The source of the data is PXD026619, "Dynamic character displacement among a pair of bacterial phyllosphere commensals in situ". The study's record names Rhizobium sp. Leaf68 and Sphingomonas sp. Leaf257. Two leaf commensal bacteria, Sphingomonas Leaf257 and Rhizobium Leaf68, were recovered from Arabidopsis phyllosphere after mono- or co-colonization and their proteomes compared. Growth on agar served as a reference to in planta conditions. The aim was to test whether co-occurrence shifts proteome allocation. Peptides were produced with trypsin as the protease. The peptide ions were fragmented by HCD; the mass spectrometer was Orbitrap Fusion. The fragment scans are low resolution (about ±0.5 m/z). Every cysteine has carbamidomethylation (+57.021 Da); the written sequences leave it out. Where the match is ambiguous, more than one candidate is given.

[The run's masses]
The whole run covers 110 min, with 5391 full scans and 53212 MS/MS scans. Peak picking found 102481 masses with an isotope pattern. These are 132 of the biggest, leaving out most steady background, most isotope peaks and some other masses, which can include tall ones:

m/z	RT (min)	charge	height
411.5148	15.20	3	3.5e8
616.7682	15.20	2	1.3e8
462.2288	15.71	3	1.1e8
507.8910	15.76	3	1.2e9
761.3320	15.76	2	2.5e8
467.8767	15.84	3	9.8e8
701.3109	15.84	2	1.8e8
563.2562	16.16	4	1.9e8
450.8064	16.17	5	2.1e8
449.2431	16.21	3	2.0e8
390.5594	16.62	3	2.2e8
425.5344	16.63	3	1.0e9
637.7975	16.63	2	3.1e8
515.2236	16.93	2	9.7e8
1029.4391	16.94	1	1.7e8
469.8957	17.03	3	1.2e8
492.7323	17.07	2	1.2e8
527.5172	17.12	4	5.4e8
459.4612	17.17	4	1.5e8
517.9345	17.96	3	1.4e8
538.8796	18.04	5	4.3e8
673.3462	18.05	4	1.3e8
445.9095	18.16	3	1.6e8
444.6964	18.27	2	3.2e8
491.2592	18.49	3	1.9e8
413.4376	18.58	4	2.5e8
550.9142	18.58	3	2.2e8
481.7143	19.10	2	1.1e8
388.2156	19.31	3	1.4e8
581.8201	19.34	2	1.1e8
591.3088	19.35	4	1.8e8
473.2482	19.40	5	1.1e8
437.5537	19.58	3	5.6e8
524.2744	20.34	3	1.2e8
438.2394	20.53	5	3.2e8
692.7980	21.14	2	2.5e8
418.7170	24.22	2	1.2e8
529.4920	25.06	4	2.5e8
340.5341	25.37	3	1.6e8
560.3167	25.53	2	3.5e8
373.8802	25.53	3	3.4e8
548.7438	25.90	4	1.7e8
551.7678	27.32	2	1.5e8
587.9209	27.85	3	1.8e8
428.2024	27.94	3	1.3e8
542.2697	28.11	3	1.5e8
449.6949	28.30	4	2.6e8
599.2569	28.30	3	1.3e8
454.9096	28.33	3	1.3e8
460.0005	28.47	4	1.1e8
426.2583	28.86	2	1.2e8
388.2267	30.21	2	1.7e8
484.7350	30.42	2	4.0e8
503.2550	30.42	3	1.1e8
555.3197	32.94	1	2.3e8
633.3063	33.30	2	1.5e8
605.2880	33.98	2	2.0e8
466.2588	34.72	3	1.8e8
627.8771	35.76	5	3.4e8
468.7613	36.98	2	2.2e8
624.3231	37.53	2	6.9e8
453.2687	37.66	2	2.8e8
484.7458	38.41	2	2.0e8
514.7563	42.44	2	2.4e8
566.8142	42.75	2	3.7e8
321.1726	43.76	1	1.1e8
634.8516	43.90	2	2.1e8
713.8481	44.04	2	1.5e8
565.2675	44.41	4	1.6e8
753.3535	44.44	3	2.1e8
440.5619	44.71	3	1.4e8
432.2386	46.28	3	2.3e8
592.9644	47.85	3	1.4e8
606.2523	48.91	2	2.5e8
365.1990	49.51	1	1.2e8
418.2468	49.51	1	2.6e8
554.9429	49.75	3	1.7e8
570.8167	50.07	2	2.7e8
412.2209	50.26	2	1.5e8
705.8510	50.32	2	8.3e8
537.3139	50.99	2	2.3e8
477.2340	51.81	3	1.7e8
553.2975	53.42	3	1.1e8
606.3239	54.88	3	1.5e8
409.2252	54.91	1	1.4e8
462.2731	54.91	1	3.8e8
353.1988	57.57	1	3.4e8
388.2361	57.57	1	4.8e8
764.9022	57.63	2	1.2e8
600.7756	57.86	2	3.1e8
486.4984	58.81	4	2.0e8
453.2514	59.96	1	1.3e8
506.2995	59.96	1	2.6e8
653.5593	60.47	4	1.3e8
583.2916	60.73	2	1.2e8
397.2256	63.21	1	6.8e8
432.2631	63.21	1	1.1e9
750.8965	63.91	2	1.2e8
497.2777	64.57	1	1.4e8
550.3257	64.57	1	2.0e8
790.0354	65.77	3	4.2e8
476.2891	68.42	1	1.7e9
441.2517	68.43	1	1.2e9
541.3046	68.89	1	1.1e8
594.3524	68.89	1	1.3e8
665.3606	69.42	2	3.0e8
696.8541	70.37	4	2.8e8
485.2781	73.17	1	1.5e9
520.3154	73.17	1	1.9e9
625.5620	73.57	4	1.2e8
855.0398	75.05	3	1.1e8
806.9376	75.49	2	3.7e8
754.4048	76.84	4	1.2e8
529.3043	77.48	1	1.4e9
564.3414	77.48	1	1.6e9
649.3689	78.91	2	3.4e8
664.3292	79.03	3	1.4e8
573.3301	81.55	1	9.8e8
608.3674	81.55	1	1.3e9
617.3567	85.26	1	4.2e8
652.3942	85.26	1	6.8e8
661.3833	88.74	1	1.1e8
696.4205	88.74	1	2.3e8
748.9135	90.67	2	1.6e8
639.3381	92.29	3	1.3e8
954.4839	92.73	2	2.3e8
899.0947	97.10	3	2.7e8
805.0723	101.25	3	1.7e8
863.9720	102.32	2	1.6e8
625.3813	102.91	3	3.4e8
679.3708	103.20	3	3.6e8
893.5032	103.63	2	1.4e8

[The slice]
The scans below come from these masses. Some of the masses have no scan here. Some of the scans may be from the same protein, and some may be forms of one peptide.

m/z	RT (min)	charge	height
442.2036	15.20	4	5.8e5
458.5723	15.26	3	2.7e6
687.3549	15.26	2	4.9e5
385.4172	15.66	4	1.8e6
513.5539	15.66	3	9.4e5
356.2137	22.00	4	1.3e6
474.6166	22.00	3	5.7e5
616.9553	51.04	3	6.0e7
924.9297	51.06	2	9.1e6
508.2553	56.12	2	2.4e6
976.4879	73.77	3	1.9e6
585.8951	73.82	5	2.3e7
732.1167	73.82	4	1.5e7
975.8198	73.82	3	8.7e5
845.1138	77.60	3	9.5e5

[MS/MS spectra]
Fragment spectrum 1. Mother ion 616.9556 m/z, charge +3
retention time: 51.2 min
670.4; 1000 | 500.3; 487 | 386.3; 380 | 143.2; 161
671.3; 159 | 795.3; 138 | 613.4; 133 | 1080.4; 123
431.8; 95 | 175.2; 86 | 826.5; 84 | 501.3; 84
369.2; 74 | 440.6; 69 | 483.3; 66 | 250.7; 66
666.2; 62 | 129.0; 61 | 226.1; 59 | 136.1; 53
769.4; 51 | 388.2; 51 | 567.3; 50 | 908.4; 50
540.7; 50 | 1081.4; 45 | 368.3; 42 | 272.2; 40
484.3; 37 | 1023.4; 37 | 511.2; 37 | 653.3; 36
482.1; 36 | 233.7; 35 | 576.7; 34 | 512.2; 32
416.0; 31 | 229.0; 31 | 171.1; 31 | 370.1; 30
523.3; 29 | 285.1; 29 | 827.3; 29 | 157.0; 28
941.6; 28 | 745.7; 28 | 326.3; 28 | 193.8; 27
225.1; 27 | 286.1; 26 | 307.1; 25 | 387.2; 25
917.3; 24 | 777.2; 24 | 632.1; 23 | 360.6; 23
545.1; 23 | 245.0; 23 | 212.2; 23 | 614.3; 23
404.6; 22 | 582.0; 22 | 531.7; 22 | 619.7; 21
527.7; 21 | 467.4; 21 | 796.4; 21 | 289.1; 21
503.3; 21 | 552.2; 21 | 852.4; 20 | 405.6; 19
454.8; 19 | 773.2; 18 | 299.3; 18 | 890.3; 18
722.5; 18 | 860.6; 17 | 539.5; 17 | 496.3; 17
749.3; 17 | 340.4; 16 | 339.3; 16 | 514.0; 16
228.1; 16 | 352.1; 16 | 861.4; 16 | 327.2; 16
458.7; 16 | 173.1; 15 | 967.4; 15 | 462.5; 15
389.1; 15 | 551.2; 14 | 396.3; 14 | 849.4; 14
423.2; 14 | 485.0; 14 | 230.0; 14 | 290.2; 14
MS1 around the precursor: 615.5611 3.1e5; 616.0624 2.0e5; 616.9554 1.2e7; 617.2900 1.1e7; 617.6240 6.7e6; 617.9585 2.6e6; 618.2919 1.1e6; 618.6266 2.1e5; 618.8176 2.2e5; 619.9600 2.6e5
Leading candidate: YSHYDELDGVGINPNR
Est. probability: 0.99
What each peak is: [(175.2, "y(1)"), (272.2, "y(2)-NH3"), (289.1, "y(2)"), (369.2, "y(3)-NH3"), (386.3, "y(3)"), (387.2, "y(3) isotope"), (388.2, "b(3)"), (389.1, "b(3) isotope"), (483.3, "y(4)-NH3"), (500.3, "y(4)"), (501.3, "y(4) isotope"), (540.7, "b(9) 2+"), (613.4, "y(5)"), (614.3, "y(5) isotope"), (666.2, "b(5)"), (670.4, "y(6)"), (671.3, "y(6) isotope"), (769.4, "y(7)"), (795.3, "b(6)"), (796.4, "b(6) isotope"), (826.5, "y(8)"), (827.3, "y(8) isotope"), (908.4, "b(7)"), (941.6, "y(9)"), (1023.4, "b(8)"), (1080.4, "b(9)"), (1081.4, "b(9) isotope")]

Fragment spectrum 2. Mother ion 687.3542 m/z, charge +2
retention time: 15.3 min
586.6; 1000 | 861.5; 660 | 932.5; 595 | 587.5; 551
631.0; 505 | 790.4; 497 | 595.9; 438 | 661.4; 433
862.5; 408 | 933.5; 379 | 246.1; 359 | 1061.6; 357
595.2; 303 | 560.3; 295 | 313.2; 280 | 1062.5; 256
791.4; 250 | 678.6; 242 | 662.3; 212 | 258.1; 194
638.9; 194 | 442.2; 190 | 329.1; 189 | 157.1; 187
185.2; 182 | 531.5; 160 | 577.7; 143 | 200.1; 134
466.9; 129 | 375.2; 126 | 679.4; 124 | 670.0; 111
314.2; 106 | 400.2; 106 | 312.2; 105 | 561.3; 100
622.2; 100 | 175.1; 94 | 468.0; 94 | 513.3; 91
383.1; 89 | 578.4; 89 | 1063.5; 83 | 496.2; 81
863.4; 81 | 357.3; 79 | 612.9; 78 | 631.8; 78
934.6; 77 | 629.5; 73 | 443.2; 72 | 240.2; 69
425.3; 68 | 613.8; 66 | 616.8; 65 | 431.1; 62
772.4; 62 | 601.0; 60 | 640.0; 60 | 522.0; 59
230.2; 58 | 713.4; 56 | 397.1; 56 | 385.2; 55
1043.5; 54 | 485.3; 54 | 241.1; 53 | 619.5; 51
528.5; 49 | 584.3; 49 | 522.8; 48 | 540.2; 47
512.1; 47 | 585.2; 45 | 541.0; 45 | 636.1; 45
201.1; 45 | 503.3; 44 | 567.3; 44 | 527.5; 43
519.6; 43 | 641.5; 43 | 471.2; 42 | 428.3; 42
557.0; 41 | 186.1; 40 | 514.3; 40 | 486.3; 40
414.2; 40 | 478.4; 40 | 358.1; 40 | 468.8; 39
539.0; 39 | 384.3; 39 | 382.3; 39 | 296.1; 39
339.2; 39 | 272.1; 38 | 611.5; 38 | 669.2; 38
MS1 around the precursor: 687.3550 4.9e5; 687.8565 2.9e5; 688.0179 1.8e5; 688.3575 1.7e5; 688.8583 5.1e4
Leading candidate: LAQEAAETGKEAR
Est. probability: 0.99
What each peak is: [(157.1, "y(1)-H2O or a(2)"), (175.1, "y(1)"), (185.2, "b(2)"), (246.1, "y(2)"), (296.1, "b(3)-NH3"), (313.2, "b(3)"), (375.2, "y(3)"), (414.2, "a(4)"), (425.3, "b(4)-NH3"), (442.2, "b(4)"), (443.2, "b(4) isotope"), (466.9, "y(9) 2+"), (496.2, "b(5)-NH3"), (503.3, "y(4)"), (513.3, "b(5)"), (514.3, "b(5) isotope"), (531.5, "y(10) 2+"), (560.3, "y(5)"), (561.3, "y(5) isotope"), (567.3, "b(6)-NH3"), (584.3, "b(6)"), (595.2, "y(11) 2+"), (631.0, "y(12) 2+"), (661.4, "y(6)"), (662.3, "y(6) isotope"), (678.6, "parent-H2O 2+"), (713.4, "b(7)"), (772.4, "y(7)-H2O"), (790.4, "y(7)"), (791.4, "y(7) isotope"), (861.5, "y(8)"), (862.5, "y(8) isotope"), (932.5, "y(9)"), (933.5, "y(9) isotope"), (1043.5, "y(10)-H2O"), (1061.6, "y(10)"), (1062.5, "y(10) isotope")]

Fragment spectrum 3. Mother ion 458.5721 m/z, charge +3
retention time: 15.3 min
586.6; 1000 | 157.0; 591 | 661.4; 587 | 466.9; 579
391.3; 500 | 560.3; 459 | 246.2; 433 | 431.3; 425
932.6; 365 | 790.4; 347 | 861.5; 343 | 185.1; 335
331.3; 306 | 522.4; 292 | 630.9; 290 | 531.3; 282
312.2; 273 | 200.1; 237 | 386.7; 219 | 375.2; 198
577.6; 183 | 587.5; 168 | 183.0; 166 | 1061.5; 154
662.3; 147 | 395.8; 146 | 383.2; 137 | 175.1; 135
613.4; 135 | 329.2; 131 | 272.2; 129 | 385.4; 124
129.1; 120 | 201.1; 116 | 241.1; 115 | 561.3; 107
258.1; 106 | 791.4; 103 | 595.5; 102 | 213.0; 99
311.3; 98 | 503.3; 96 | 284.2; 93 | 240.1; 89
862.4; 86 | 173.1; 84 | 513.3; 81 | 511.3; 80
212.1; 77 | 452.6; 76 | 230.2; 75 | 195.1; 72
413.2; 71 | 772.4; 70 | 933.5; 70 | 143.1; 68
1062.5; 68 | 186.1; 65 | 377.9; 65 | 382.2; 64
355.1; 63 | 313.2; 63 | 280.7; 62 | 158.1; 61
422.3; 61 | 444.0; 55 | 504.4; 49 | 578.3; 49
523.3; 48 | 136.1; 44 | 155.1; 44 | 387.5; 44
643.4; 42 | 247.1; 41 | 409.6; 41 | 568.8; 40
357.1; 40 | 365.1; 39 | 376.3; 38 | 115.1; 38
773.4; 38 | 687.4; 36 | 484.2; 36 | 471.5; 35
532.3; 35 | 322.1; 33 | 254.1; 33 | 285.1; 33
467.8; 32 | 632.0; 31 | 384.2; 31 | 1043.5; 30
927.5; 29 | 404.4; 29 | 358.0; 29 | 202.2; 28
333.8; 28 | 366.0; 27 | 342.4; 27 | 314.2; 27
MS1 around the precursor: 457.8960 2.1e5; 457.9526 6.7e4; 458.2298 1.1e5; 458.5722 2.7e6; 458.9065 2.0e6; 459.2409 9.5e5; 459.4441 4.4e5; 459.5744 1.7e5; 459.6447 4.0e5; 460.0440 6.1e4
The same neutral mass as scan 2, at another charge and at about the same time. The peaks in common include scan 2's y(7), y(8), y(9), y(9) 2+, y(10), y(10) 2+, y(11) 2+ and y(12) 2+.
Leading candidate: LAQEAAETGKEAR
Est. probability: 0.99
What each peak is: [(157.0, "a(2) or y(1)-H2O"), (175.1, "y(1)"), (185.1, "b(2)"), (246.2, "y(2)"), (331.3, "y(6) 2+"), (375.2, "y(3)"), (376.3, "y(3) isotope"), (386.7, "y(7)-H2O 2+"), (395.8, "y(7) 2+"), (431.3, "y(8) 2+"), (466.9, "y(9) 2+"), (503.3, "y(4)"), (513.3, "b(5)"), (522.4, "y(10)-H2O 2+"), (531.3, "y(10) 2+"), (560.3, "y(5)"), (561.3, "y(5) isotope"), (595.5, "y(11) 2+"), (630.9, "y(12) 2+"), (643.4, "y(6)-H2O"), (661.4, "y(6)"), (662.3, "y(6) isotope"), (772.4, "y(7)-H2O"), (790.4, "y(7)"), (791.4, "y(7) isotope"), (861.5, "y(8)"), (862.4, "y(8) isotope"), (932.6, "y(9)"), (933.5, "y(9) isotope"), (1043.5, "y(10)-H2O"), (1061.5, "y(10)"), (1062.5, "y(10) isotope")]

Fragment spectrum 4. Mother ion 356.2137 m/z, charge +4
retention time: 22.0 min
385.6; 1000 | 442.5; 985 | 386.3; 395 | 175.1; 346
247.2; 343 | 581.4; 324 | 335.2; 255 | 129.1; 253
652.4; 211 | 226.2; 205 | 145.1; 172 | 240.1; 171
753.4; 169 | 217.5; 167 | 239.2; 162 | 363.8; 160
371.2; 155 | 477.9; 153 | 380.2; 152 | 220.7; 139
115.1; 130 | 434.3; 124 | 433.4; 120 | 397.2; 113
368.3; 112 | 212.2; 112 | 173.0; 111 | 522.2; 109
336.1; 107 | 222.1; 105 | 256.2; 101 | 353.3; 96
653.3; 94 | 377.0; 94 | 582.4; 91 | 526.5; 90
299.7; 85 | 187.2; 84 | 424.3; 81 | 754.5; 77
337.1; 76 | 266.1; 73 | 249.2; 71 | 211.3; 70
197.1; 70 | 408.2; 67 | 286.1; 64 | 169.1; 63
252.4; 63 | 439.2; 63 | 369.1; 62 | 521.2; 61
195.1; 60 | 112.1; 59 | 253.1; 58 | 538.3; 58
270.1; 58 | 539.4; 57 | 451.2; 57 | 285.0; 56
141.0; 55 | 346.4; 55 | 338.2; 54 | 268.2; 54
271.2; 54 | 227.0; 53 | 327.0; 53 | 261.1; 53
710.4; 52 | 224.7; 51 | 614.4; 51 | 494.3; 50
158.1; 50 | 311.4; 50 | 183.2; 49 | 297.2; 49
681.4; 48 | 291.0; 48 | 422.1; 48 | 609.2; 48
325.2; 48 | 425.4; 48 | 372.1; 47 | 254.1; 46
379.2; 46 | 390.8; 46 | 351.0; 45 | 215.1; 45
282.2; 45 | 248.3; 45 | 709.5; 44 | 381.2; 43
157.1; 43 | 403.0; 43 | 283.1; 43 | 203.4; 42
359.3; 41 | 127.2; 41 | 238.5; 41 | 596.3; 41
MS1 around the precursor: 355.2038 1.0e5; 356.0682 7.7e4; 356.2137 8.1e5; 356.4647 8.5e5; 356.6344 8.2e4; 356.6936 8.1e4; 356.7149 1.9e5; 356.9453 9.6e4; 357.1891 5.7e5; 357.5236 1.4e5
Leading candidate: QKNPAITAGRPLR
Est. probability: 0.99
What each peak is: [(129.1, "b(2) 2+"), (175.1, "y(1)"), (239.2, "b(2)-H2O"), (240.1, "b(2)-NH3"), (299.7, "y(5) 2+"), (335.2, "y(6) 2+"), (353.3, "b(3)-H2O"), (368.3, "b(7)-H2O 2+ or y(3)-NH3"), (371.2, "b(3)"), (372.1, "b(3) isotope"), (385.6, "y(7) 2+"), (442.5, "y(8) 2+"), (477.9, "y(9) 2+"), (522.2, "b(5)-NH3"), (526.5, "y(10) 2+"), (652.4, "b(6)"), (653.3, "b(6) isotope"), (753.4, "b(7)"), (754.5, "b(7) isotope")]

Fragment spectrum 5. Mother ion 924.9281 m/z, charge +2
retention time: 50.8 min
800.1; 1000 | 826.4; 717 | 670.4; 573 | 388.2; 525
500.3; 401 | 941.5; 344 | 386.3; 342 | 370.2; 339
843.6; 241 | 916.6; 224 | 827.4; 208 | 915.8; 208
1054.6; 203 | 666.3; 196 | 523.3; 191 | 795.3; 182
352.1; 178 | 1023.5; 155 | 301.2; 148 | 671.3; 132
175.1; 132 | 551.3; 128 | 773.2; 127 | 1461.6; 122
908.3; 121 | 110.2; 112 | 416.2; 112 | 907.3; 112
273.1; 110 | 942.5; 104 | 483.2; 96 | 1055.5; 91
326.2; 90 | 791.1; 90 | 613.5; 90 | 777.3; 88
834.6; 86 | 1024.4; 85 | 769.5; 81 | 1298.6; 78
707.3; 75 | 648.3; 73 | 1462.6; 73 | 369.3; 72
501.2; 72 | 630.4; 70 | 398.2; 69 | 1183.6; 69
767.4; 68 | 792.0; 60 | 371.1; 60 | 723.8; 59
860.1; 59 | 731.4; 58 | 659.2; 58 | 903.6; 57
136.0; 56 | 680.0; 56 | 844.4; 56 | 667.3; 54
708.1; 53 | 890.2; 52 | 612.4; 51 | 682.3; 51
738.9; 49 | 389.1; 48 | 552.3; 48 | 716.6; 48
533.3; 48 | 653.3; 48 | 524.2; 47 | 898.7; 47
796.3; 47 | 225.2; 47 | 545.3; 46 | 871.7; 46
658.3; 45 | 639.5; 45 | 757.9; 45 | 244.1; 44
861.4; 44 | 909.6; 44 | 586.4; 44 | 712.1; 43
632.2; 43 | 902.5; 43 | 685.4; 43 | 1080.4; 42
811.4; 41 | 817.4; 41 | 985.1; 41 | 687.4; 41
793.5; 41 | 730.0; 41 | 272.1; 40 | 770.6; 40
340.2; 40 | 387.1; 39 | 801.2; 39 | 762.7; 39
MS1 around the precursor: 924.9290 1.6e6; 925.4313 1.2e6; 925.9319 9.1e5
The same neutral mass as scan 1, in a different charge state and at about the same time. Shared peaks include that scan's y(1), y(3), y(4), y(5), y(6), y(7), y(8) and y(9).
Leading candidate: YSHYDELDGVGINPNR
Est. probability: 0.99
What each peak is: [(110.2, "Imm-H"), (175.1, "y(1)"), (369.3, "y(3)-NH3"), (370.2, "b(3)-H2O"), (371.1, "b(3)-H2O isotope"), (386.3, "y(3)"), (387.1, "y(3) isotope"), (388.2, "b(3)"), (389.1, "b(3) isotope"), (483.2, "y(4)-NH3"), (500.3, "y(4)"), (501.2, "y(4) isotope"), (523.3, "a(4)"), (533.3, "b(4)-H2O"), (551.3, "b(4)"), (552.3, "b(4) isotope"), (613.5, "y(5)"), (648.3, "b(5)-H2O"), (653.3, "y(6)-NH3"), (666.3, "b(5)"), (667.3, "b(5) isotope"), (670.4, "y(6)"), (671.3, "y(6) isotope"), (731.4, "y(13) 2+"), (767.4, "a(6)"), (769.5, "y(7)"), (770.6, "y(7) isotope"), (777.3, "b(6)-H2O"), (791.1, "y(14)-H2O 2+"), (795.3, "b(6)"), (796.3, "b(6) isotope"), (800.1, "y(14) 2+"), (826.4, "y(8)"), (827.4, "y(8) isotope"), (834.6, "y(15)-H2O 2+"), (843.6, "y(15) 2+"), (908.3, "b(7)"), (915.8, "parent-H2O 2+"), (941.5, "y(9)"), (942.5, "y(9) isotope"), (1023.5, "b(8)"), (1024.4, "b(8) isotope"), (1054.6, "y(10)"), (1055.5, "y(10) isotope"), (1080.4, "b(9)"), (1183.6, "y(11)"), (1298.6, "y(12)"), (1461.6, "y(13)"), (1462.6, "y(13) isotope")]

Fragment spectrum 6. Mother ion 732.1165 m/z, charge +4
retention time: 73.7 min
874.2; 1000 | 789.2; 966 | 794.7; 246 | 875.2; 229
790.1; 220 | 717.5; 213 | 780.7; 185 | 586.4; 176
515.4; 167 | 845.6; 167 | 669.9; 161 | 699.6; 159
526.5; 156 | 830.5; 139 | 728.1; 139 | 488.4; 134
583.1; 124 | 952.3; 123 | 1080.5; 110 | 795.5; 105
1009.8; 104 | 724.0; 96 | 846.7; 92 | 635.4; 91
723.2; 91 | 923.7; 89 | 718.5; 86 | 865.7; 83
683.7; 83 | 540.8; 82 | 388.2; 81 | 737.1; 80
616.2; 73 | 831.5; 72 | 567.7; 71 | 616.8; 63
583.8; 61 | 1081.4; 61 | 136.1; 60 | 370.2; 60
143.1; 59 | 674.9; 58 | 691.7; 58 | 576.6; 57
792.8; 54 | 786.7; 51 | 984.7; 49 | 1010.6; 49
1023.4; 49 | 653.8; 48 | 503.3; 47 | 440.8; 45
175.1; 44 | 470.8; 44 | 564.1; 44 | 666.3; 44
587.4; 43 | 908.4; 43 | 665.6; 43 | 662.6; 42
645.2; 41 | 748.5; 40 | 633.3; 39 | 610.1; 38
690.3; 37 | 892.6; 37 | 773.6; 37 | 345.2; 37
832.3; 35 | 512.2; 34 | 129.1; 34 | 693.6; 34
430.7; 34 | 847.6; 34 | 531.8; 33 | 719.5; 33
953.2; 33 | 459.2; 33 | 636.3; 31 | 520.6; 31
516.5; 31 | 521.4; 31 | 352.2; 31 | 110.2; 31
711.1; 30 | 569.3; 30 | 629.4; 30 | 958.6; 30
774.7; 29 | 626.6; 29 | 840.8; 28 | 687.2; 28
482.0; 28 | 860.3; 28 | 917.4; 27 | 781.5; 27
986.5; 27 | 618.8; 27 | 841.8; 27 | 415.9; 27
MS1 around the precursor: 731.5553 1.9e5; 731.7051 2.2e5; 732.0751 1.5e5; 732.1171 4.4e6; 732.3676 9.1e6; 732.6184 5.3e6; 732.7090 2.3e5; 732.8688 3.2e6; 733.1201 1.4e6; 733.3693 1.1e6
Relative to scan 1, this peptide measures about 1076.59 Da heavier. Shared peaks include scan 1's b(3), b(5), b(7), b(8), b(9), b(9) 2+ and y(1).
Leading candidate: YSHYDELDGVGINPNRHQLMAGLGLR
Est. probability: 0.99
What each peak is: [(175.1, "y(1)"), (345.2, "y(3)"), (370.2, "b(3)-H2O"), (388.2, "b(3)"), (488.4, "y(13) 3+"), (515.4, "y(5)"), (516.5, "y(5) isotope"), (526.5, "y(14) 3+"), (540.8, "b(9) 2+"), (583.1, "y(16) 3+"), (586.4, "y(6)"), (587.4, "y(6) isotope"), (635.4, "y(18) 3+"), (666.3, "b(5)"), (683.7, "y(12) 2+"), (699.6, "b(18) 3+"), (717.5, "y(7)"), (718.5, "y(7) isotope"), (737.1, "b(19) 3+"), (789.2, "y(14) 2+"), (830.5, "y(8)"), (831.5, "y(8) isotope"), (845.6, "y(15) 2+"), (874.2, "y(16) 2+"), (908.4, "b(7)"), (923.7, "y(17) 2+"), (952.3, "y(18) 2+"), (958.6, "y(9)"), (1009.8, "y(19) 2+"), (1023.4, "b(8)"), (1080.5, "b(9)"), (1081.4, "b(9) isotope")]

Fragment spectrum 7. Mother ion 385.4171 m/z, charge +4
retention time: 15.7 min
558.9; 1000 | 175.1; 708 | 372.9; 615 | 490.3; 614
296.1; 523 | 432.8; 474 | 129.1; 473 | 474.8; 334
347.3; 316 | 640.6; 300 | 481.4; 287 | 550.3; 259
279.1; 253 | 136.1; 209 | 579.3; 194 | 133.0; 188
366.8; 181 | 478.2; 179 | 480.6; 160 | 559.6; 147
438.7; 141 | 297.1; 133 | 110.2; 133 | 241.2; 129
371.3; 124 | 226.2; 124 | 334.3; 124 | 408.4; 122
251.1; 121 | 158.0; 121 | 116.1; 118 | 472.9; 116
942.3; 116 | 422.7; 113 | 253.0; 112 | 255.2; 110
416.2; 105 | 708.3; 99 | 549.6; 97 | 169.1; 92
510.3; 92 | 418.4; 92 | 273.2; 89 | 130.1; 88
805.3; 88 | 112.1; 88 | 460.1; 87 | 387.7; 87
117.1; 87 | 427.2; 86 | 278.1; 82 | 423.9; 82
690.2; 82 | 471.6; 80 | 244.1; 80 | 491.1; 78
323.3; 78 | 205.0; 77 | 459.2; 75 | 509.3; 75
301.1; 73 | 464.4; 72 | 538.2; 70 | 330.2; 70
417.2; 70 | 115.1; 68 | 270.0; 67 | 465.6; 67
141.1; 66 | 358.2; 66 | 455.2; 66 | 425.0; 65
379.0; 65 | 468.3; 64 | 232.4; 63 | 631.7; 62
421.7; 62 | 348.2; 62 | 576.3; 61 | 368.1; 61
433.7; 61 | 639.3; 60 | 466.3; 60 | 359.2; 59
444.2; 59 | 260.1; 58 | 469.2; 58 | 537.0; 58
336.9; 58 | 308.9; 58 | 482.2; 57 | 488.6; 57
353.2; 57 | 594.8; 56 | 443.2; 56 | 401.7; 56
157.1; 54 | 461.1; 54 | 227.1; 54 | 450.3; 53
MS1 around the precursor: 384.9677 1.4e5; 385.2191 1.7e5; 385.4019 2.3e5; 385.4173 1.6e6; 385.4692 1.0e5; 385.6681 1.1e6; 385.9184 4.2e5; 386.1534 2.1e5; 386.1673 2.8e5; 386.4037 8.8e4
Leading candidate: VCYHDRETMGDR
Est. probability: 0.99
What each peak is: [(110.2, "Imm-H"), (136.1, "Imm-Y"), (175.1, "y(1)"), (260.1, "b(2)"), (273.2, "y(2)-NH3"), (278.1, "b(6) 3+"), (347.3, "y(3)"), (372.9, "y(9) 3+"), (416.2, "b(6) 2+"), (432.8, "y(7) 2+"), (460.1, "y(4)-H2O"), (478.2, "y(4)"), (480.6, "b(7) 2+ or y(11) 3+"), (490.3, "y(8) 2+"), (558.9, "y(9) 2+"), (579.3, "y(5)"), (640.6, "y(10) 2+"), (708.3, "y(6)"), (942.3, "b(7)-H2O")]

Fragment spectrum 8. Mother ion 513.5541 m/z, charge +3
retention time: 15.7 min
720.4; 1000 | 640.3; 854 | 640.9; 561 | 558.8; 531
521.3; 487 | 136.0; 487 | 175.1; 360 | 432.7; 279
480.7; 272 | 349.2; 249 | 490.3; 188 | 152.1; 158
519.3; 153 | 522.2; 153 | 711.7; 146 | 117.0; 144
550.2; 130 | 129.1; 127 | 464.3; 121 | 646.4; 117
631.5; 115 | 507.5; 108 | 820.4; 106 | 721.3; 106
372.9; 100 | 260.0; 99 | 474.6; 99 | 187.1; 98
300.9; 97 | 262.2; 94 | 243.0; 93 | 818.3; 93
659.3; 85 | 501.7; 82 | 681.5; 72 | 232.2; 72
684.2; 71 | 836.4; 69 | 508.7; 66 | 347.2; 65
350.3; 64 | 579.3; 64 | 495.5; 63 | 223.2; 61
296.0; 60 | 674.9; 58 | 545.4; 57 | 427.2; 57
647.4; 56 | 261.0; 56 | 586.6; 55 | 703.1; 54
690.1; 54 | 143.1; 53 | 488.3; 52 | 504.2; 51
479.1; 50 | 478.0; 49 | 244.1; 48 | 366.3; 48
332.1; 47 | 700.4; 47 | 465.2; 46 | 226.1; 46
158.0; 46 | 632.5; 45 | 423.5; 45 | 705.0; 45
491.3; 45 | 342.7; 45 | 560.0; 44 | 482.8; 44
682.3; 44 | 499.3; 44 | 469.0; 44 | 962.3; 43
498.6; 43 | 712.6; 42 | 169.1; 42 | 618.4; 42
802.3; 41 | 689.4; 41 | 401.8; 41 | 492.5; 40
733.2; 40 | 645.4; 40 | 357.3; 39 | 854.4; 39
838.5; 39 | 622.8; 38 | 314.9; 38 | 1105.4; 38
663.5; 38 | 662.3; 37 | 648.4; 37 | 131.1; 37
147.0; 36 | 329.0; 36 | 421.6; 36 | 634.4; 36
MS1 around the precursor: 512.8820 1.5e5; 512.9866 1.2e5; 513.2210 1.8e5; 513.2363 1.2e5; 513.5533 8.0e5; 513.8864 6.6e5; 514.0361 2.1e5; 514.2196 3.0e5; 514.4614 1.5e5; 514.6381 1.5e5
Same neutral mass as scan 7, at another charge and at about the same time. Shared peaks include that scan's y(1), y(3), y(5), y(7) 2+, y(8) 2+, y(9) 2+, y(9) 3+ and y(10) 2+.
Leading candidate: VCYHDRETMGDR
Est. probability: 0.99
What each peak is: [(136.0, "Imm-Y"), (175.1, "y(1)"), (232.2, "a(2)"), (260.0, "b(2)"), (347.2, "y(3)"), (372.9, "y(9) 3+"), (432.7, "y(7) 2+"), (480.7, "b(7) 2+ or y(11) 3+"), (490.3, "y(8) 2+"), (507.5, "parent-H2O 3+"), (558.8, "y(9) 2+"), (579.3, "y(5)"), (640.3, "y(10) 2+"), (720.4, "y(11) 2+")]

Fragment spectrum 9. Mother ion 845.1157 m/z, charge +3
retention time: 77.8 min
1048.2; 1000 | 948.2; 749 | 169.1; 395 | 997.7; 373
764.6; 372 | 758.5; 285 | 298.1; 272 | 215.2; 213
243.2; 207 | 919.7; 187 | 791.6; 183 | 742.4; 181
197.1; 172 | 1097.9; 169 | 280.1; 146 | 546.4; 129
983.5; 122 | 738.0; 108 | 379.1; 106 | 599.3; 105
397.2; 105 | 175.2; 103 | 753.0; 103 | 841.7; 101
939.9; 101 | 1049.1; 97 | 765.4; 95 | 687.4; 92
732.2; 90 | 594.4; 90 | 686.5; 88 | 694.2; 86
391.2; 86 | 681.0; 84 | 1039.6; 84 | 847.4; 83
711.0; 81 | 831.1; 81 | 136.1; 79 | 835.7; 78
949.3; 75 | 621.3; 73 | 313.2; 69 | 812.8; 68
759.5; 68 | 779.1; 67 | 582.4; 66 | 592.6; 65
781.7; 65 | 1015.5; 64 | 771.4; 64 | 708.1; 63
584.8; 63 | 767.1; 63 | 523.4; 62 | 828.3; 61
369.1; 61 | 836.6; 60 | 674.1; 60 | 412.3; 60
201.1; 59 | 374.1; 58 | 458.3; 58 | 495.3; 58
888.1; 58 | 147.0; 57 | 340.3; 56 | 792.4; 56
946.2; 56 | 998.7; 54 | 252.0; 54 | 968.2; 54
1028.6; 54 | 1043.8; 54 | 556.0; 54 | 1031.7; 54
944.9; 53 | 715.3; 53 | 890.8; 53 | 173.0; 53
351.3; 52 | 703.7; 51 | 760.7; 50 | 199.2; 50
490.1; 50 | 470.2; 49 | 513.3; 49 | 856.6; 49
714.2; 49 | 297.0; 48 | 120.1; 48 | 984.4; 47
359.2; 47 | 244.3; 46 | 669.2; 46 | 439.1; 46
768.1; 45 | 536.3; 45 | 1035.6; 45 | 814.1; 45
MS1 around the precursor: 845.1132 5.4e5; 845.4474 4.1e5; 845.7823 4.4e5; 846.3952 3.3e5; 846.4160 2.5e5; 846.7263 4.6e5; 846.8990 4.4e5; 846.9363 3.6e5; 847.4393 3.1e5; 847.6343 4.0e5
Leading candidate: LEPVTVGGVVVTNATLHNADEIER
Est. probability: 0.99
What each peak is: [(175.2, "y(1)"), (215.2, "a(2)"), (243.2, "b(2)"), (340.3, "b(3)"), (546.4, "y(4)"), (594.4, "y(16) 3+"), (599.3, "y(10) 2+"), (621.3, "b(6)-H2O"), (732.2, "y(6) or y(21) 3+"), (742.4, "y(13) 2+"), (764.6, "y(22) 3+"), (841.7, "y(15) 2+"), (919.7, "y(17) 2+"), (948.2, "y(18) 2+"), (983.5, "y(8)"), (984.4, "y(8) isotope"), (997.7, "y(19) 2+"), (1048.2, "y(20) 2+"), (1097.9, "y(21) 2+")]

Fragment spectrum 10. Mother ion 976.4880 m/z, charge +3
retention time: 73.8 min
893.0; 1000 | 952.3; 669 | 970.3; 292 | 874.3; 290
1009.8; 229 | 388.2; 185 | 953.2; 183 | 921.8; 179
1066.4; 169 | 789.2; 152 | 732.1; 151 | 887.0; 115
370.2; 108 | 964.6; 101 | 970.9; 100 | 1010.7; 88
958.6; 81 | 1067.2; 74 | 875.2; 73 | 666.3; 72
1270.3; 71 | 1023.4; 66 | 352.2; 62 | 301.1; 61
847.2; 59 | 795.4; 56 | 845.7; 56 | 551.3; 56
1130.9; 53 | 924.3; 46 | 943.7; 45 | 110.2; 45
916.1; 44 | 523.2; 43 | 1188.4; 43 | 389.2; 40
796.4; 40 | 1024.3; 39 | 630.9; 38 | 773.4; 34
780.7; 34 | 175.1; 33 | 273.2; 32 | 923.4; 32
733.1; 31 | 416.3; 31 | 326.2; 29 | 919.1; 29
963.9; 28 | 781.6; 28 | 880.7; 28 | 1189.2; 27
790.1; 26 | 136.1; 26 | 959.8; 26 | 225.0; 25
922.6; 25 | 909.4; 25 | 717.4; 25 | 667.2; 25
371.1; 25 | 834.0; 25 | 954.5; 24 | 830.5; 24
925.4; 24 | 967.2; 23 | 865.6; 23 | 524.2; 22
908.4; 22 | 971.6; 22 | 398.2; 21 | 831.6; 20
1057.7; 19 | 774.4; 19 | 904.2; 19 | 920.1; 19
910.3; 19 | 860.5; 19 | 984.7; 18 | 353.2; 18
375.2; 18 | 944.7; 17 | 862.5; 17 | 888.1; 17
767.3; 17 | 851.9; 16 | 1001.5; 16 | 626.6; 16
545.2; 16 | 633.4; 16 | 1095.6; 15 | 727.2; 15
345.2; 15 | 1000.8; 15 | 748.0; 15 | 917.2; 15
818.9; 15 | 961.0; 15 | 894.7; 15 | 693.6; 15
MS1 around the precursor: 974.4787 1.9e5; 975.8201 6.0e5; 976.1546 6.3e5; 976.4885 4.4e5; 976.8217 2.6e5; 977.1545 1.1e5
Leading candidate: YSHYDELDGVGINPNRHQLMAGLGLR as its M+2 isotope
Est. probability: 0.85
Lower-ranked matches: YSHYDELDGVGINPN(+0.98)RHQLMAGLGLR as its M+1 isotope, 0.05; YSHYDELDGVGIN(+0.98)PNRHQLMAGLGLR as its M+1 isotope, 0.05
What each peak is under the best match: [(110.2, "Imm-H"), (175.1, "y(1)"), (370.2, "b(3)-H2O"), (371.1, "b(3)-H2O isotope"), (388.2, "b(3)"), (389.2, "b(3) isotope"), (551.3, "b(4)"), (666.3, "b(5)"), (667.2, "b(5) isotope"), (717.4, "y(7)"), (732.1, "y(13) 2+"), (789.2, "y(14) 2+"), (795.4, "b(6)"), (830.5, "y(8)"), (845.7, "y(15) 2+"), (874.3, "y(16) 2+"), (908.4, "b(7)"), (921.8, "y(25) 3+"), (952.3, "y(18) 2+"), (958.6, "y(9)"), (959.8, "y(9) isotope"), (970.3, "parent-H2O 3+"), (1009.8, "y(19) 2+"), (1023.4, "b(8)"), (1024.3, "b(8) isotope"), (1066.4, "y(20) 2+"), (1188.4, "y(22) 2+")]

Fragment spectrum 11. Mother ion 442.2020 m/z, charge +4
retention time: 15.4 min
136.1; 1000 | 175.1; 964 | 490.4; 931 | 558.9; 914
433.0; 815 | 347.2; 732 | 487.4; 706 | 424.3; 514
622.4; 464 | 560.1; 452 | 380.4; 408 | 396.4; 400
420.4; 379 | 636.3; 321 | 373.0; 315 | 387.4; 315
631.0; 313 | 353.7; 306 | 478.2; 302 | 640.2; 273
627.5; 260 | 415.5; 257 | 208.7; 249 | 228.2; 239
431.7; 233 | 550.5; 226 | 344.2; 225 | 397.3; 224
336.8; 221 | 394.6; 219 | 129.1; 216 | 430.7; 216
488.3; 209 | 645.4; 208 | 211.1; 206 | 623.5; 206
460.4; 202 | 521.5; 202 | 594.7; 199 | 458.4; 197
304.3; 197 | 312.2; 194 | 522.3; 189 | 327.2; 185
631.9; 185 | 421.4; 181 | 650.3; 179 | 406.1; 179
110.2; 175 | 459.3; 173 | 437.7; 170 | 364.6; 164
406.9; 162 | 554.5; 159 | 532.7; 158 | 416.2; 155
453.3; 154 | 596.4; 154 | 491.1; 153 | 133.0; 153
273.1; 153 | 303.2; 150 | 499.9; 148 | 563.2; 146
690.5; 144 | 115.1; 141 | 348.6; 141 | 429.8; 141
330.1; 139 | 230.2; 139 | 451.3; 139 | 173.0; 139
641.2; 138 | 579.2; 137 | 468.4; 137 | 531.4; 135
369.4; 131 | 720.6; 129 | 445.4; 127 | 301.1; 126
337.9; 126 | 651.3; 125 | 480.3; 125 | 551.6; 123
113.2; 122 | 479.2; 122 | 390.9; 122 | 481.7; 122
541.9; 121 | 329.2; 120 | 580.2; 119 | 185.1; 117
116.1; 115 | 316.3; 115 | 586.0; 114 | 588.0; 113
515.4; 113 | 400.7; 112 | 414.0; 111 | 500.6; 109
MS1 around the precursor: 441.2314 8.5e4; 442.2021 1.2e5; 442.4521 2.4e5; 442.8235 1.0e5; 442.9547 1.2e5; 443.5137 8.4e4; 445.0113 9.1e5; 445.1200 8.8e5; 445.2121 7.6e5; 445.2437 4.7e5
Relative to scan 8, this peptide measures about 227.14 Da heavier. Shared peaks include that scan's y(1), y(3), y(5), y(7) 2+, y(8) 2+, y(9) 2+ and y(9) 3+. Moved by the same mass: scan 8's b(2) to 487.4 (b(4) here).
Leading candidate: ARVCYHDRETMGDR
Est. probability: 0.95
What each peak is: [(136.1, "Imm-Y"), (175.1, "y(1)"), (211.1, "b(2)-NH3"), (228.2, "b(2)"), (327.2, "b(3) or y(8) 3+"), (329.2, "y(3)-H2O"), (347.2, "y(3)"), (353.7, "b(8) 3+"), (373.0, "y(9) 3+"), (433.0, "y(7) 2+"), (478.2, "y(4)"), (479.2, "y(4) isotope"), (487.4, "b(4)"), (488.3, "b(4) isotope"), (490.4, "y(8) 2+"), (558.9, "y(9) 2+"), (579.2, "y(5)"), (650.3, "b(5)")]

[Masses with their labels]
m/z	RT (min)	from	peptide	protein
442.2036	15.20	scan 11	ARVCYHDRETMGDR	Lipoprotein (A0A7Y7QWC3)
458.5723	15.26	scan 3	LAQEAAETGKEAR	ligA
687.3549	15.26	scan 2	LAQEAAETGKEAR	ligA
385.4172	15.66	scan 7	VCYHDRETMGDR	Lipoprotein (A0A7Y7QWC3)
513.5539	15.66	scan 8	VCYHDRETMGDR	Lipoprotein (A0A7Y7QWC3)
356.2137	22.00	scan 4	QKNPAITAGRPLR	ligA
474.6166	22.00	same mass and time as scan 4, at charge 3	QKNPAITAGRPLR	ligA
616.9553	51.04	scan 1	YSHYDELDGVGINPNR	a variant or close relative of Porin family protein (A0ABX1UCB0)
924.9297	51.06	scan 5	YSHYDELDGVGINPNR	a variant or close relative of Porin family protein (A0ABX1UCB0)
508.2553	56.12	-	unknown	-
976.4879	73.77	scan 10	YSHYDELDGVGINPNRHQLMAGLGLR as its M+2 isotope	a variant or close relative of Porin family protein (A0ABX1UCB0)
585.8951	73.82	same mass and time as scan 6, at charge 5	YSHYDELDGVGINPNRHQLMAGLGLR	a variant or close relative of Porin family protein (A0ABX1UCB0)
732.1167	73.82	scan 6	YSHYDELDGVGINPNRHQLMAGLGLR	a variant or close relative of Porin family protein (A0ABX1UCB0)
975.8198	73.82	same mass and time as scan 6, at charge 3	YSHYDELDGVGINPNRHQLMAGLGLR	a variant or close relative of Porin family protein (A0ABX1UCB0)
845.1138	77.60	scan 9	LEPVTVGGVVVTNATLHNADEIER	ligA

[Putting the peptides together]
- Scans 1, 5, 6 and 10: 2 peptides of Porin family protein (HKX05_00435, A0ABX1UCB0, Sphingomonas sanguinis) or of its close relatives.
- Scans 2, 3, 4 and 9: 3 peptides of DNA ligase (ligA, A0ABU5LU73, Sphingomonas sanguinis). These scans cover residues 199-211, 226-238 and 359-382 of its 712 residues.
- Scans 7, 8 and 11: 2 peptides of Lipoprotein (HKX05_14105, A0A7Y7QWC3, Sphingomonas sanguinis). These scans cover residues 138-151 of its 171 residues.